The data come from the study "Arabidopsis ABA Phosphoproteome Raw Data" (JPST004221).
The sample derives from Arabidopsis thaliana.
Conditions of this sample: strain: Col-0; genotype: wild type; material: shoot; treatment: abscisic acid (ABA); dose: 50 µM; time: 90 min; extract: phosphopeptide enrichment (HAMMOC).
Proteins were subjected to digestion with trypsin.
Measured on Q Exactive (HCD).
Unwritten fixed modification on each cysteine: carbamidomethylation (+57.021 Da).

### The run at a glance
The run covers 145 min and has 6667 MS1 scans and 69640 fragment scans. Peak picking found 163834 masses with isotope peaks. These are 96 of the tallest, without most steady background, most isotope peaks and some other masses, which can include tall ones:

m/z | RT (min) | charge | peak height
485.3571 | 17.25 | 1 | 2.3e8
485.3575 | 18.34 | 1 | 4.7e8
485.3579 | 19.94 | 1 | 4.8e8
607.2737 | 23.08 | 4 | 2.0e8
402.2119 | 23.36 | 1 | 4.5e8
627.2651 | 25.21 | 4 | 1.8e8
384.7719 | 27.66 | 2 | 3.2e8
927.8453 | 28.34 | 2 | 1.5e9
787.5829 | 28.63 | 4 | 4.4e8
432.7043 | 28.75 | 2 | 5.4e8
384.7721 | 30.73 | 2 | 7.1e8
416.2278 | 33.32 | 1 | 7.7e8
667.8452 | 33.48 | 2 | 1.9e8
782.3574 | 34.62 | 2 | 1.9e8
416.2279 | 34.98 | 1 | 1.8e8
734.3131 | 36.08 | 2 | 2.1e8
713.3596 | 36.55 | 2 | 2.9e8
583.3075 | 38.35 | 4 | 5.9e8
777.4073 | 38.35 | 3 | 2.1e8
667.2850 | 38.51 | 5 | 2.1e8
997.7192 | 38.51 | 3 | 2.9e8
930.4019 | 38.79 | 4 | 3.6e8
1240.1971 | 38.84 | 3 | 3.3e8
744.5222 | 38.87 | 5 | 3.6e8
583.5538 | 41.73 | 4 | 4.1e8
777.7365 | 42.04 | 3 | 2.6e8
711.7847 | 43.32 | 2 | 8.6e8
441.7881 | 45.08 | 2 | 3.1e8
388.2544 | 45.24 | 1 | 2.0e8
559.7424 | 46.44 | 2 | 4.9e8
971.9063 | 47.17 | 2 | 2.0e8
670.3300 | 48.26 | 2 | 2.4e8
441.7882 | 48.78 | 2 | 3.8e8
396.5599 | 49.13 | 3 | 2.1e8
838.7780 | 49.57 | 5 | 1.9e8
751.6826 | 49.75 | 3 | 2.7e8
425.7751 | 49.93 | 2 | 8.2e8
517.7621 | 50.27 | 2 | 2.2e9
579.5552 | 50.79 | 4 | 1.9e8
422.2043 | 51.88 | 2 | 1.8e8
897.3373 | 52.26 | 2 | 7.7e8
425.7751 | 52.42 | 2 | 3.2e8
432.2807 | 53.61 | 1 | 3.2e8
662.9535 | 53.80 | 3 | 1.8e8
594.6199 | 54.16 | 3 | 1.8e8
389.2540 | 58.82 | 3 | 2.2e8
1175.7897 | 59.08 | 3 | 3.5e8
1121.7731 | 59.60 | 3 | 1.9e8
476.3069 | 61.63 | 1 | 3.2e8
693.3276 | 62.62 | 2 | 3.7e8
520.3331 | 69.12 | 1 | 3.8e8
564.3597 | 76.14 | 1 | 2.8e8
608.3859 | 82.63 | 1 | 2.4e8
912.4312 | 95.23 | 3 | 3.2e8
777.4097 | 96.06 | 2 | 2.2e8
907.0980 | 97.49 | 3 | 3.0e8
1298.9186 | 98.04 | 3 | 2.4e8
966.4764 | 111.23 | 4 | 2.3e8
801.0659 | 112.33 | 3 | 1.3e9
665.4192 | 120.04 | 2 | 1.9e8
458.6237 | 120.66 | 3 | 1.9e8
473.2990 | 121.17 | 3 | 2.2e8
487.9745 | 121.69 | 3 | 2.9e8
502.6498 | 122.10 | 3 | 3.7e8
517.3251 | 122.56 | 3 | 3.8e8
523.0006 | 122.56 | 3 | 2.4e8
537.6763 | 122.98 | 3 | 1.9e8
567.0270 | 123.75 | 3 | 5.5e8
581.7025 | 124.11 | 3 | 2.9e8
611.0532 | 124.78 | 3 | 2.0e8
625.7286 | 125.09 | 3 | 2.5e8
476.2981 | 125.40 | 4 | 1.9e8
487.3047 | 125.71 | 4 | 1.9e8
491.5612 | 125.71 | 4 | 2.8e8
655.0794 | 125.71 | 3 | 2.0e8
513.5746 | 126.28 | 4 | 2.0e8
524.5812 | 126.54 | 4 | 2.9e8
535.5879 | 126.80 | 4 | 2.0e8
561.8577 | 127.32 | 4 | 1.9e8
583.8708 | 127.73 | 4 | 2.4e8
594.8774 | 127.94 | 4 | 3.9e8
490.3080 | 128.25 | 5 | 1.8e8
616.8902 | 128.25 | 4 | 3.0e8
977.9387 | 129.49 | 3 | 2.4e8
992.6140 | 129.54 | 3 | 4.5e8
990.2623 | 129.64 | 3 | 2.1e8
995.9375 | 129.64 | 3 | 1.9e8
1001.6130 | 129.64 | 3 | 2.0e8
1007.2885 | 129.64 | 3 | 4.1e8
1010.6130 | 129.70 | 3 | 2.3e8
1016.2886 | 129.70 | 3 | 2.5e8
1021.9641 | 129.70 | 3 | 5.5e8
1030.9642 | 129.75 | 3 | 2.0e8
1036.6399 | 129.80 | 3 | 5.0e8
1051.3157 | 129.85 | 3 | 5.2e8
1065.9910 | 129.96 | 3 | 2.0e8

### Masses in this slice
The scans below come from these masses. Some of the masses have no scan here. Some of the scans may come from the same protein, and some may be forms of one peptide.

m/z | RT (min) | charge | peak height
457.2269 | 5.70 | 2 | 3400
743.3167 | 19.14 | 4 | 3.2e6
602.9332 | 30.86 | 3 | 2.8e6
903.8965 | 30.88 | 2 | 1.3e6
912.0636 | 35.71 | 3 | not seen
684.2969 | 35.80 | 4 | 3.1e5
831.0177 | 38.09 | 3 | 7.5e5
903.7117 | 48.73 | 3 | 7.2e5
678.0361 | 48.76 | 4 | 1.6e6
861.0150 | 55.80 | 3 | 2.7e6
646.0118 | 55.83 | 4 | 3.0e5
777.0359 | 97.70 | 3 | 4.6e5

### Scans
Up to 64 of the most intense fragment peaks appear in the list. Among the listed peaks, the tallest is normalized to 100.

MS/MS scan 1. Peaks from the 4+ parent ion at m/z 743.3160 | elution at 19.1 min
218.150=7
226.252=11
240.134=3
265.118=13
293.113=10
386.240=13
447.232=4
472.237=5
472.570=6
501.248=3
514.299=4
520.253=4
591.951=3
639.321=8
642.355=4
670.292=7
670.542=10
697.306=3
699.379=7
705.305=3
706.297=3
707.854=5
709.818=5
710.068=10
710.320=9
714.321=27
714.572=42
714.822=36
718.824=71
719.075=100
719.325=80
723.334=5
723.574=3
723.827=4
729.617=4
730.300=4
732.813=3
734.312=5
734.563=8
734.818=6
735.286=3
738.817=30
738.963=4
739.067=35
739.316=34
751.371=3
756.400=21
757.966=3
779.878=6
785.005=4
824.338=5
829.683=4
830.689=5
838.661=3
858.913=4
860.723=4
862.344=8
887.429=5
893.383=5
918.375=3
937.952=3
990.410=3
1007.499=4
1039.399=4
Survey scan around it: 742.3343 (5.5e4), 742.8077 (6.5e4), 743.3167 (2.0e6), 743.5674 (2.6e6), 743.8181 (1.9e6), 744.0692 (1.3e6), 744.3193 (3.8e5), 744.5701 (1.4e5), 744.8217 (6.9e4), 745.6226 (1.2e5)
Putative IDs: {"YETS[+79.9663]HSHSSTGGTGSHGNVGGHGGGAGAPAAK": 0.25, "YETSHS[+79.9663]HSSTGGTGSHGNVGGHGGGAGAPAAK": 0.25, "YETSHSHS[+79.9663]STGGTGSHGNVGGHGGGAGAPAAK": 0.20, "YETSHSHSS[+79.9663]TGGTGSHGNVGGHGGGAGAPAAK": 0.15, "anything else": 0.15}
Localization is not certain.
Source protein: Nodulin-related protein 1 (NRP1, Q9ZQ80)
Identified fragments for the leading candidate:
m/z 218.150: y2
m/z 240.134: APA internal
m/z 265.118: a2
m/z 293.113: b2
m/z 386.240: y4
m/z 447.232: y11^2
m/z 472.237: y17^3
m/z 472.570: y17^3 13C
m/z 501.248: y18^3
m/z 514.299: y6
m/z 520.253: y19^3
m/z 591.951: y22^3
m/z 639.321: y16^2
m/z 642.355: y8
m/z 670.292: y30^4
m/z 670.542: y30^4 13C
m/z 699.379: y9
m/z 707.854: y17^2
m/z 718.824: prec-H3PO4^4
m/z 719.075: prec-H3PO4^4 13C
m/z 719.325: prec-H3PO4^4 13C2
m/z 738.817: prec-H2O^4
m/z 738.963: b22^3
m/z 739.067: prec-NH3^4
m/z 739.316: prec-NH3^4 13C
m/z 751.371: y18^2
m/z 756.400: y10
m/z 757.966: b23^3
m/z 779.878: y19^2
m/z 824.338: b7-H3PO4
m/z 838.661: b27^3
m/z 858.913: y21^2
m/z 862.344: b28^3
m/z 887.429: y22^2
m/z 893.383: y30^3
m/z 918.375: b30^3
m/z 937.952: y23^2
m/z 990.410: b21-H3PO4^2
m/z 1007.499: y13
m/z 1039.399: b21^2

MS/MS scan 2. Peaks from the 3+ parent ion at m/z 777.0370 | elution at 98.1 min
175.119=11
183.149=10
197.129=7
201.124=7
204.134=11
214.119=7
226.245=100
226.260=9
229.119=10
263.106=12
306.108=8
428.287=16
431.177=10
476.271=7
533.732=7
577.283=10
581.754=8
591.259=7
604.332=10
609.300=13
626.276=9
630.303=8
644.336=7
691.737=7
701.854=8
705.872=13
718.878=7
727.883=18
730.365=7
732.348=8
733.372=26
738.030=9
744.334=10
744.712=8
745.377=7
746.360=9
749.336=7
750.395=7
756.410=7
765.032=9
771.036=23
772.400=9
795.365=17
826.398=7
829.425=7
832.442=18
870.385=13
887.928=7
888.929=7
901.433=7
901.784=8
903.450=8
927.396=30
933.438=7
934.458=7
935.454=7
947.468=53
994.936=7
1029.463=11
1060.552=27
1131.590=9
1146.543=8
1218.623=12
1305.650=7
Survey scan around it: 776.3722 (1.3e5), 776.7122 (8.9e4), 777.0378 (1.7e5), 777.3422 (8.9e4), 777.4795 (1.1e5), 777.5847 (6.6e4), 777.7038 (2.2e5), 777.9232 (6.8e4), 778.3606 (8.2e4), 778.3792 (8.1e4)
Putative IDs: {"KAS[+79.9663]IDFGAGPSSALDVEQSLEK": 0.99}
Source protein: Potassium transporter 13 (POT13, Q8LPL8)
Identified fragments:
m/z 476.271: y4
m/z 604.332: y5
m/z 626.276: b13-H2O^2
m/z 644.336: b6-H3PO4
m/z 701.854: y13^2
m/z 730.365: y14^2
m/z 733.372: y6
m/z 749.336: b15^2
m/z 771.036: prec-H2O^3
m/z 772.400: b8-H3PO4
m/z 829.425: b9-H3PO4
m/z 832.442: y7
m/z 870.385: b8
m/z 927.396: b9
m/z 947.468: y8
m/z 1060.552: y9
m/z 1131.590: y10
m/z 1218.623: y11
m/z 1305.650: y12

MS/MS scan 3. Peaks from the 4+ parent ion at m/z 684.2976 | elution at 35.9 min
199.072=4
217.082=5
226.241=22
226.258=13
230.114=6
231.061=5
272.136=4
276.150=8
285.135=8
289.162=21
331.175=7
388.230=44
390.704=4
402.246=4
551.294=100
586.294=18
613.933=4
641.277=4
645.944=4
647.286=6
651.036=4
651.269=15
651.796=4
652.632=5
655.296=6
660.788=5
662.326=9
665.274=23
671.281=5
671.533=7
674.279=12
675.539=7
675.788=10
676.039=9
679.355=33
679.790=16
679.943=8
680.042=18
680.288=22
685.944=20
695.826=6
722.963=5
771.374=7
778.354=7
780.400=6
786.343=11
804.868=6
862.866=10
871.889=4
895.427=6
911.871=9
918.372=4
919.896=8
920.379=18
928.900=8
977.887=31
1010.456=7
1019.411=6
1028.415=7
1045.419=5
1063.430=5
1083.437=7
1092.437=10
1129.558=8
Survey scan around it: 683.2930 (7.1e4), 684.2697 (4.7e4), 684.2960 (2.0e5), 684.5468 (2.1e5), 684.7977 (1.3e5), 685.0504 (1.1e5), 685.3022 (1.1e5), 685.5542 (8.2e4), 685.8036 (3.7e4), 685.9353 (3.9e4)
Putative IDs: {"DKNNQGELNEKS[+79.9663]SEADDTQYVNR": 0.50, "DKNNQGELNEKSS[+79.9663]EADDTQYVNR": 0.40}
Localization is not certain.
Source protein: DNAJ protein JJJ1 homolog (JJJ1, Q9C911)
Identified fragments for the leading candidate:
m/z 199.072: SE-H2O internal
m/z 217.082: SE internal
m/z 230.114: TQ internal
m/z 231.061: DD internal
m/z 272.136: y2-NH3
m/z 276.150: y4^2
m/z 289.162: y2
m/z 388.230: y3
m/z 390.704: y6^2
m/z 551.294: y4
m/z 662.326: y5-NH3
m/z 679.355: y5
m/z 679.790: prec-H2O^4
m/z 680.042: prec-NH3^4
m/z 680.288: prec-NH3^4 13C
m/z 685.944: b18^3
m/z 778.354: b14-H3PO4^2
m/z 780.400: y6
m/z 786.343: b7
m/z 862.866: b15^2
m/z 895.427: y7
m/z 918.372: y15^2
m/z 920.379: b16^2
m/z 928.900: b17-H3PO4^2
m/z 977.887: b17^2
m/z 1010.456: y8
m/z 1019.411: b18-H2O^2
m/z 1028.415: b18^2
m/z 1083.437: b19-H2O^2
m/z 1092.437: b19^2

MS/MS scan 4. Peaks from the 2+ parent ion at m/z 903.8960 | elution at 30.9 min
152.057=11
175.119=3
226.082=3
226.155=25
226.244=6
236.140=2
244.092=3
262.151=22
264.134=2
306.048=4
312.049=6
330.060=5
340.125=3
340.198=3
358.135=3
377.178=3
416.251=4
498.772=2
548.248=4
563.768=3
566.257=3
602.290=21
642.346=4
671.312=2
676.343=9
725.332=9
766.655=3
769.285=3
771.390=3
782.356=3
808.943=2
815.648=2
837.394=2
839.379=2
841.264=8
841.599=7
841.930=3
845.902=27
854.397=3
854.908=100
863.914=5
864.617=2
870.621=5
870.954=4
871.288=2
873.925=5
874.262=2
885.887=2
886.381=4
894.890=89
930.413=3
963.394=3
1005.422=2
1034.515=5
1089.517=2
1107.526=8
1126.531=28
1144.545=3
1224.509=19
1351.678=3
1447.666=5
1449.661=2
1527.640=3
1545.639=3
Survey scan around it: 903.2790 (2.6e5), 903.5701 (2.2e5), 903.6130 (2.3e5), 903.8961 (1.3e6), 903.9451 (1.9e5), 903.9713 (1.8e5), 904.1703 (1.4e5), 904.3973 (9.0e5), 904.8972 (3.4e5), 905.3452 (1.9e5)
Putative IDs: {"ENNPKPVCVS[+79.9663]PQDSR": 0.99}
Source protein: hypothetical protein (AT9943_LOCUS17650, A0A7G2F8K8)
Identified fragments:
m/z 175.119: y1
m/z 226.082: b2-H2O
m/z 226.155: PK internal
m/z 244.092: b2
m/z 262.151: y2
m/z 340.125: b3-H2O
m/z 340.198: NPK internal
m/z 358.135: b3
m/z 377.178: y3
m/z 563.768: y10-H3PO4^2
m/z 566.257: b5-NH3
m/z 602.290: y5
m/z 671.312: y6-H3PO4
m/z 676.343: y12-H3PO4^2
m/z 725.332: y12^2
m/z 769.285: y6
m/z 782.356: y13^2
m/z 839.379: y14^2
m/z 854.908: prec-H3PO4^2
m/z 894.890: prec-H2O^2
m/z 930.413: y8-H3PO4
m/z 1107.526: b10-H3PO4
m/z 1126.531: y10-H3PO4
m/z 1224.509: y10
m/z 1351.678: y12-H3PO4
m/z 1447.666: b13-H3PO4
m/z 1449.661: y12
m/z 1527.640: b13-H2O
m/z 1545.639: b13

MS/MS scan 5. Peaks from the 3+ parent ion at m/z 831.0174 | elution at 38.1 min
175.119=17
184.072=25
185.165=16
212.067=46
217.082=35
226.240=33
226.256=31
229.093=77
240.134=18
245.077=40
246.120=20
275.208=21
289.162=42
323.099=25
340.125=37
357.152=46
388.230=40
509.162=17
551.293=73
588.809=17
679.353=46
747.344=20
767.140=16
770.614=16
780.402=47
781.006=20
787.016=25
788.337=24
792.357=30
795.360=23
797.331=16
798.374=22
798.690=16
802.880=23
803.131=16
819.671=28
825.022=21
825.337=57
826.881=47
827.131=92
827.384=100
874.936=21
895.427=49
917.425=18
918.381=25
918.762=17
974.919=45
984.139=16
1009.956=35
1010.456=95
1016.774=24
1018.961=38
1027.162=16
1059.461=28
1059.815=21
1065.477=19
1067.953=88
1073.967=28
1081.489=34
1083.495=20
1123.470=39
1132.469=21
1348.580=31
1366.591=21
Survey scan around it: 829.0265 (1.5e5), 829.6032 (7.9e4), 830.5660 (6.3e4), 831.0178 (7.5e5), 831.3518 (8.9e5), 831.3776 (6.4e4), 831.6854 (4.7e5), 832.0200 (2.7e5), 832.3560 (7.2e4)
Putative IDs: {"NNQGELNEKSS[+79.9663]EADDTQYVNR": 0.60, "NNQGELNEKS[+79.9663]SEADDTQYVNR": 0.40}
Localization is not certain.
Source protein: DNAJ protein JJJ1 homolog (JJJ1, Q9C911)
Identified fragments for the leading candidate:
m/z 175.119: y1
m/z 212.067: b2-NH3
m/z 217.082: DT internal
m/z 229.093: b2
m/z 289.162: y2
m/z 340.125: b3-NH3
m/z 357.152: b3
m/z 388.230: y3
m/z 551.293: y4
m/z 679.353: y5
m/z 780.402: y6
m/z 825.337: prec-NH3^3
m/z 895.427: y7
m/z 918.381: y15^2
m/z 974.919: y16^2
m/z 1010.456: y8
m/z 1018.961: y18-H3PO4^2
m/z 1067.953: y18^2
m/z 1081.489: y9
m/z 1123.470: y19-NH3^2
m/z 1366.591: y12-H3PO4

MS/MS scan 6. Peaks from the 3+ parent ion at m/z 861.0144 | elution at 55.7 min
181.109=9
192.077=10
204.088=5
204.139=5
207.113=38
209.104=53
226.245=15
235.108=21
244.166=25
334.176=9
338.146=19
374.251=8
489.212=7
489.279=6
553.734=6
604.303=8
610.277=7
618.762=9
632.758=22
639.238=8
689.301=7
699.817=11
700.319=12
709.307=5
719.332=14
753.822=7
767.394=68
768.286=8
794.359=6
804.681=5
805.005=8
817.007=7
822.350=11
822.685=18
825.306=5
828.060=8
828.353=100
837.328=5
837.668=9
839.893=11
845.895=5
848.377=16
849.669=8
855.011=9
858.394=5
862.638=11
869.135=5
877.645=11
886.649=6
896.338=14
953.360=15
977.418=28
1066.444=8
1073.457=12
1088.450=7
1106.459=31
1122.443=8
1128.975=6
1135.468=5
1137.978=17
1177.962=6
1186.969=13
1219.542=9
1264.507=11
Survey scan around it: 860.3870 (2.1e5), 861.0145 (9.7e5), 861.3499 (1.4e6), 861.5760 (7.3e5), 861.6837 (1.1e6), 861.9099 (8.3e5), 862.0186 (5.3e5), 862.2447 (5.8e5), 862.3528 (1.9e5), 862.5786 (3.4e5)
Putative IDs: {"AHEGEDEGAGLS[+79.9663]ELEEEDDDAKR": 0.99}
Source protein: DNAJ protein JJJ1 homolog (JJJ1, Q9C911)
Identified fragments:
m/z 181.109: a2
m/z 209.104: b2
m/z 338.146: b3
m/z 374.251: y3
m/z 489.212: y8^2
m/z 489.279: y4
m/z 553.734: y9^2
m/z 604.303: y5
m/z 610.277: y10^2
m/z 632.758: b13-H3PO4^2
m/z 639.238: b6
m/z 689.301: b14-H3PO4^2
m/z 709.307: y12-H3PO4^2
m/z 719.332: y6
m/z 753.822: b15-H3PO4^2
m/z 768.286: b7
m/z 794.359: y14-H3PO4^2
m/z 825.306: b8
m/z 828.353: prec-H3PO4^3
m/z 837.328: y22^3
m/z 837.668: y22^3 13C
m/z 848.377: y7
m/z 855.011: prec-H2O^3
m/z 858.394: y16-H3PO4^2
m/z 896.338: b9
m/z 953.360: b10
m/z 977.418: y8
m/z 1066.444: b11
m/z 1073.457: y20-H3PO4^2
m/z 1088.450: y9-H2O
m/z 1106.459: y9
m/z 1122.443: y20^2
m/z 1135.468: b12-H3PO4
m/z 1137.978: y21-H3PO4^2
m/z 1177.962: y21-H2O^2
m/z 1186.969: y21^2
m/z 1219.542: y10
m/z 1264.507: b13-H3PO4

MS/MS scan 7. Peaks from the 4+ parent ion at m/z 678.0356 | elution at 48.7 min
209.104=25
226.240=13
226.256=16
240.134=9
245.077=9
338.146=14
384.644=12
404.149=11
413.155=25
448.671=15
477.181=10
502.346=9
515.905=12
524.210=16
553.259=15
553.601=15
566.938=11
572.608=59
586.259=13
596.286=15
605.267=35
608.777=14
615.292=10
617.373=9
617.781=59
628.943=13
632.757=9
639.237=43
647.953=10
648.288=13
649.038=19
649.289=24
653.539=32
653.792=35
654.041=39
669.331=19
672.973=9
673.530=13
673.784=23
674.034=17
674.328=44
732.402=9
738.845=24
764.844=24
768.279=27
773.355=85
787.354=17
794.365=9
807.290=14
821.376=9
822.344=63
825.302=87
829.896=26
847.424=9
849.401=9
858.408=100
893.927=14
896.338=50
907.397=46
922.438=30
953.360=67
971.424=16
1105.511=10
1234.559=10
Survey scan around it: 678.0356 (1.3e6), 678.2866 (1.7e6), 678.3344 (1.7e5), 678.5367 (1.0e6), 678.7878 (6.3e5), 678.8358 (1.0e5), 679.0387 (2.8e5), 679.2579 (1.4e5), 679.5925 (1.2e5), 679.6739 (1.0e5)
Compared with scan 6, the neutral mass is about 128.09 Da heavier. The peaks in common include that scan's b2, b3, b6, b7, b8, b9 and b10. Moved by the same mass: that scan's y3 to 502.346 (y4 here), y4 to 617.373 (y5 here), y5 to 732.402 (y6 here), y6 to 847.424 (y7 here), y8 to 1105.511 (y9 here).
Putative IDs: {"AHEGEDEGAGLS[+79.9663]ELEEEDDDAKRK": 0.99}
Source protein: DNAJ protein JJJ1 homolog (JJJ1, Q9C911)
Identified fragments:
m/z 209.104: b2
m/z 245.077: ED internal
m/z 338.146: b3
m/z 384.644: b7^2
m/z 404.149: b8-H2O^2
m/z 413.155: b8^2
m/z 448.671: b9^2
m/z 477.181: b10^2
m/z 502.346: y4
m/z 524.210: b5
m/z 553.259: y9^2
m/z 586.259: y14^3
m/z 605.267: y15^3
m/z 608.777: y10-H2O^2
m/z 617.373: y5
m/z 617.781: y10^2
m/z 628.943: y16^3
m/z 632.757: b13-H3PO4^2
m/z 639.237: b6
m/z 647.953: y17^3
m/z 648.288: y17^3 13C
m/z 653.539: prec-H3PO4^4
m/z 653.792: prec-H3PO4^4 13C
m/z 654.041: prec-H3PO4^4 13C2
m/z 673.530: prec-H2O^4
m/z 673.784: prec-NH3^4
m/z 674.034: prec-NH3^4 13C
m/z 674.328: y11^2
m/z 732.402: y6
m/z 738.845: y12^2
m/z 768.279: b7
m/z 773.355: y13-H3PO4^2
m/z 807.290: b8-H2O
m/z 822.344: y13^2
m/z 825.302: b8
m/z 829.896: y14-H3PO4^2
m/z 847.424: y7
m/z 858.408: y15-H3PO4^2
m/z 893.927: y16-H3PO4^2
m/z 896.338: b9
m/z 907.397: y15^2
m/z 922.438: y17-H3PO4^2
m/z 953.360: b10
m/z 971.424: y17^2
m/z 1105.511: y9
m/z 1234.559: y10

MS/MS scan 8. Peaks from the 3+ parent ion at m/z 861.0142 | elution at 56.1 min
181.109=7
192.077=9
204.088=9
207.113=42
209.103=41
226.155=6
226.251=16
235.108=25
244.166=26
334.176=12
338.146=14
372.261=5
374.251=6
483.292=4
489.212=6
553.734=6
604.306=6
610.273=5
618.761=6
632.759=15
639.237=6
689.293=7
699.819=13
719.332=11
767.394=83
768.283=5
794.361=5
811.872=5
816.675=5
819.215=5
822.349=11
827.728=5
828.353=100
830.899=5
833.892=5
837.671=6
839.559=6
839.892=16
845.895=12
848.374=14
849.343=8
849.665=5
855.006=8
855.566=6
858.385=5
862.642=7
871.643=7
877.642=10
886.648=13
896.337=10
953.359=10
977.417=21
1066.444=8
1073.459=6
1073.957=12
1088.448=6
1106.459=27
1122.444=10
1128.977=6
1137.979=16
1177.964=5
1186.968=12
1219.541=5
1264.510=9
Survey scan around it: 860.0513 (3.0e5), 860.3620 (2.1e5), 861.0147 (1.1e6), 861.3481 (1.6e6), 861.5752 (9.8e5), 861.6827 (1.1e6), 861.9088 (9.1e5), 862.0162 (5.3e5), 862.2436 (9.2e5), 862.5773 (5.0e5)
The same precursor as scan 6 and at about the same time. Shared peaks include scan 6's y8, y8^2, y9, y9^2, y10, y10^2, y20^2 and y21^2.
Putative IDs: {"AHEGEDEGAGLS[+79.9663]ELEEEDDDAKR": 0.99}
Source protein: DNAJ protein JJJ1 homolog (JJJ1, Q9C911)
Identified fragments:
m/z 181.109: a2
m/z 209.103: b2
m/z 338.146: b3
m/z 374.251: y3
m/z 489.212: y8^2
m/z 553.734: y9^2
m/z 604.306: y5
m/z 610.273: y10^2
m/z 632.759: b13-H3PO4^2
m/z 639.237: b6
m/z 689.293: b14-H3PO4^2
m/z 719.332: y6
m/z 768.283: b7
m/z 794.361: y14-H3PO4^2
m/z 828.353: prec-H3PO4^3
m/z 848.374: y7
m/z 855.006: prec-H2O^3
m/z 858.385: y16-H3PO4^2
m/z 896.337: b9
m/z 953.359: b10
m/z 977.417: y8
m/z 1066.444: b11
m/z 1073.459: y20-H3PO4^2
m/z 1073.957: y20-H3PO4^2 13C
m/z 1088.448: y9-H2O
m/z 1106.459: y9
m/z 1122.444: y20^2
m/z 1137.979: y21-H3PO4^2
m/z 1177.964: y21-H2O^2
m/z 1186.968: y21^2
m/z 1219.541: y10
m/z 1264.510: b13-H3PO4

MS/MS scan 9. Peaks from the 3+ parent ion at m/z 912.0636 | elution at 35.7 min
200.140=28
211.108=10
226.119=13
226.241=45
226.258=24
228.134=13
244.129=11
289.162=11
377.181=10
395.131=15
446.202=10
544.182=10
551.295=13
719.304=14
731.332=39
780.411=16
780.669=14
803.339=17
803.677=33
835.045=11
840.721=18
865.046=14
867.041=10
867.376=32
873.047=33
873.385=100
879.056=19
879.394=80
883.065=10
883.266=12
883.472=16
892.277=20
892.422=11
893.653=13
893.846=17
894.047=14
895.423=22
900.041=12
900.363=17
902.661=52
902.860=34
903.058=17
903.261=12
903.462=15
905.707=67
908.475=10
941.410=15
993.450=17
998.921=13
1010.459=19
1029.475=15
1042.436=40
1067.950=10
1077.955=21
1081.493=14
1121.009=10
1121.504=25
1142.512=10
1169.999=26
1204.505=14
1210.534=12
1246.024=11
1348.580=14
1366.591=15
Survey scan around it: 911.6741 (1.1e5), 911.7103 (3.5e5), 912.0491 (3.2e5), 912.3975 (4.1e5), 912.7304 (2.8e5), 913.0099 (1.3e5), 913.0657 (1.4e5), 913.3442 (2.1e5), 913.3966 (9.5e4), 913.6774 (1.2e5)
Putative IDs: {"DKNNQGELNEKS[+79.9663]SEADDTQYVNR": 0.60, "DKNNQGELNEKSS[+79.9663]EADDTQYVNR": 0.35}
Localization is not certain.
Source protein: DNAJ protein JJJ1 homolog (JJJ1, Q9C911)
Identified fragments for the leading candidate:
m/z 226.119: b2-H2O
m/z 244.129: b2
m/z 289.162: y2
m/z 377.181: YVN internal
m/z 551.295: y4
m/z 719.304: b12^2
m/z 879.394: prec-H3PO4^3
m/z 895.423: y7
m/z 1010.459: y8
m/z 1067.950: y18^2
m/z 1081.493: y9
m/z 1142.512: b10
m/z 1210.534: y10
m/z 1246.024: y21^2
m/z 1366.591: y12-H3PO4

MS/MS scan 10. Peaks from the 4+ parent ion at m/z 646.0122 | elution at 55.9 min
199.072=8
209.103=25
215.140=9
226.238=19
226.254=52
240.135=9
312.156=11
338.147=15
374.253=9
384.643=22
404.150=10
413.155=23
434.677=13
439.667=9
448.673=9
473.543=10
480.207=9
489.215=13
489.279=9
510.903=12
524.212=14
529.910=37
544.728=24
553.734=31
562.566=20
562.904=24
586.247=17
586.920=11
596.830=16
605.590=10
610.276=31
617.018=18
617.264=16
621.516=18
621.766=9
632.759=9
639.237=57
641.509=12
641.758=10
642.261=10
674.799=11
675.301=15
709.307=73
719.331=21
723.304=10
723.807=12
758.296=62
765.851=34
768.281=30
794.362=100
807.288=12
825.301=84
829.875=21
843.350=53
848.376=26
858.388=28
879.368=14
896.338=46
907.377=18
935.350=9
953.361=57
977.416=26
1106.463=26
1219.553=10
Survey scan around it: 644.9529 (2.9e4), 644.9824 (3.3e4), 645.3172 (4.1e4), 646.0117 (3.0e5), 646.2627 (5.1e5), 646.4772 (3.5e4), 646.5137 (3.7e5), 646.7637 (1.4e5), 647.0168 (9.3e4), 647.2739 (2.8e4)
Same neutral mass as scan 8, in a different charge state and at about the same time. Recurring here: scan 8's y6, y7, y8, y8^2, y9, y9^2, y10 and y10^2.
Putative IDs: {"AHEGEDEGAGLS[+79.9663]ELEEEDDDAKR": 0.99}
Source protein: DNAJ protein JJJ1 homolog (JJJ1, Q9C911)
Identified fragments:
m/z 209.103: b2
m/z 338.147: b3
m/z 374.253: y3
m/z 384.643: b7^2
m/z 404.150: b8-H2O^2
m/z 413.155: b8^2
m/z 439.667: b9-H2O^2
m/z 448.673: b9^2
m/z 480.207: y8-H2O^2
m/z 489.215: y8^2
m/z 489.279: y4
m/z 524.212: b5
m/z 544.728: y9-H2O^2
m/z 553.734: y9^2
m/z 562.566: y14^3
m/z 562.904: y14^3 13C
m/z 586.247: y15^3
m/z 610.276: y10^2
m/z 621.516: prec-H3PO4^4
m/z 621.766: prec-H3PO4^4 13C
m/z 632.759: b13-H3PO4^2
m/z 639.237: b6
m/z 641.509: prec-H2O^4
m/z 641.758: prec-NH3^4
m/z 674.799: y11^2
m/z 675.301: y11^2 13C
m/z 709.307: y12-H3PO4^2
m/z 719.331: y6
m/z 758.296: y12^2
m/z 765.851: y13-H3PO4^2
m/z 768.281: b7
m/z 794.362: y14-H3PO4^2
m/z 807.288: b8-H2O
m/z 825.301: b8
m/z 829.875: y15-H3PO4^2
m/z 843.350: y14^2
m/z 848.376: y7
m/z 858.388: y16-H3PO4^2
m/z 896.338: b9
m/z 907.377: y16^2
m/z 935.350: b10-H2O
m/z 953.361: b10
m/z 977.416: y8
m/z 1106.463: y9
m/z 1219.553: y10

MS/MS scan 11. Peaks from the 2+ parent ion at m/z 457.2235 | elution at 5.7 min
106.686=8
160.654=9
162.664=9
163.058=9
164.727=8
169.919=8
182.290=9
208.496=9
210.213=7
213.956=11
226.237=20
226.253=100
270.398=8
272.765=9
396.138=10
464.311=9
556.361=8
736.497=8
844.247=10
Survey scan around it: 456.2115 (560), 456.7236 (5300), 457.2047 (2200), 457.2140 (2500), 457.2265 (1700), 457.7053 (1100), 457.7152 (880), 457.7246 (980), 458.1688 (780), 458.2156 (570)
Putative IDs: not identified

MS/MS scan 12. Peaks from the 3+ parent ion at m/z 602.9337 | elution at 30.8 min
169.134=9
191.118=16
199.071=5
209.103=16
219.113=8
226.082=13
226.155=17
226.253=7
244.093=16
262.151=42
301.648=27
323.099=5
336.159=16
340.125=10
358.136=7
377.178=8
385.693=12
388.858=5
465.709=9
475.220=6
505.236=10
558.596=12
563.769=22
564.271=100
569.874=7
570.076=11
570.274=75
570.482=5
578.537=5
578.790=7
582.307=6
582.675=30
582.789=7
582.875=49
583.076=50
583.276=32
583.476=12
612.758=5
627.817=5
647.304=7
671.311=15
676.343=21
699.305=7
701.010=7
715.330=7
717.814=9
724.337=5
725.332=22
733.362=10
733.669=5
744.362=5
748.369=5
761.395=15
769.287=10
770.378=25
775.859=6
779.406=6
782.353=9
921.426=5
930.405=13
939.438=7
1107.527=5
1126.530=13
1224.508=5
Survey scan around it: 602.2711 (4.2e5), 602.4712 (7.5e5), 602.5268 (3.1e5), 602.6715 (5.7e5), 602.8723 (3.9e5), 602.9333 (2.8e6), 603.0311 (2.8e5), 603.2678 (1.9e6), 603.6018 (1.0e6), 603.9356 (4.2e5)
Same neutral mass as scan 4, in a different charge state and at about the same time. Recurring here: that scan's b2, b3, y2, y3, y6, y10, y12^2 and y13^2.
Putative IDs: {"ENNPKPVCVS[+79.9663]PQDSR": 0.99}
Source protein: hypothetical protein (AT9943_LOCUS17650, A0A7G2F8K8)
Identified fragments:
m/z 226.082: b2-H2O
m/z 226.155: PK internal
m/z 244.093: b2
m/z 262.151: y2
m/z 301.648: y5^2
m/z 336.159: y6-H3PO4^2
m/z 340.125: b3-H2O
m/z 358.136: b3
m/z 377.178: y3
m/z 385.693: y7-H3PO4^2
m/z 465.709: y8-H3PO4^2
m/z 505.236: y4
m/z 563.769: y10-H3PO4^2
m/z 570.274: prec-H3PO4^3
m/z 582.307: PKPVC internal
m/z 612.758: y10^2
m/z 627.817: y11-H3PO4^2
m/z 671.311: y6-H3PO4
m/z 676.343: y12-H3PO4^2
m/z 724.337: b13-H3PO4^2
m/z 725.332: y12^2
m/z 733.362: y13-H3PO4^2
m/z 761.395: b7-H2O
m/z 769.287: y6
m/z 770.378: y7-H3PO4
m/z 779.406: b7
m/z 782.353: y13^2
m/z 921.426: b8-H2O
m/z 930.405: y8-H3PO4
m/z 939.438: b8
m/z 1107.527: b10-H3PO4
m/z 1126.530: y10-H3PO4
m/z 1224.508: y10

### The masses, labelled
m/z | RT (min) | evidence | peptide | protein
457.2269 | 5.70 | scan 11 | unlabelled | -
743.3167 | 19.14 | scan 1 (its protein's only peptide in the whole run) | YETS[+79.9663]HSHSSTGGTGSHGNVGGHGGGAGAPAAK (site uncertain) | NRP1 (rests on one peptide)
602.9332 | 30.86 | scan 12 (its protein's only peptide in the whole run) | ENNPKPVCVS[+79.9663]PQDSR | hypothetical protein (A0A7G2F8K8) (rests on one peptide)
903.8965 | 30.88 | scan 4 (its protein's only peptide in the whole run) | ENNPKPVCVS[+79.9663]PQDSR | hypothetical protein (A0A7G2F8K8) (rests on one peptide)
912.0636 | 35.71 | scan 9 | DKNNQGELNEKS[+79.9663]SEADDTQYVNR (site uncertain) | JJJ1
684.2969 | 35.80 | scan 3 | DKNNQGELNEKS[+79.9663]SEADDTQYVNR (site uncertain) | JJJ1
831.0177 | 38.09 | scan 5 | NNQGELNEKSS[+79.9663]EADDTQYVNR (site uncertain) | JJJ1
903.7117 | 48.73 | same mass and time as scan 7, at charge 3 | AHEGEDEGAGLS[+79.9663]ELEEEDDDAKRK | JJJ1
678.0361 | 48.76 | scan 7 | AHEGEDEGAGLS[+79.9663]ELEEEDDDAKRK | JJJ1
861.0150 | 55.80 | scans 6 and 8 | AHEGEDEGAGLS[+79.9663]ELEEEDDDAKR | JJJ1
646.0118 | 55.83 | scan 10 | AHEGEDEGAGLS[+79.9663]ELEEEDDDAKR | JJJ1
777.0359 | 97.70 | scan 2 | KAS[+79.9663]IDFGAGPSSALDVEQSLEK | POT13

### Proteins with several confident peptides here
- Scans 3, 5, 6, 7, 8, 9 and 10: 4 peptides of DNAJ protein JJJ1 homolog (JJJ1, Q9C911). These scans cover residues 281-304 and 546-568 of its 630 residues.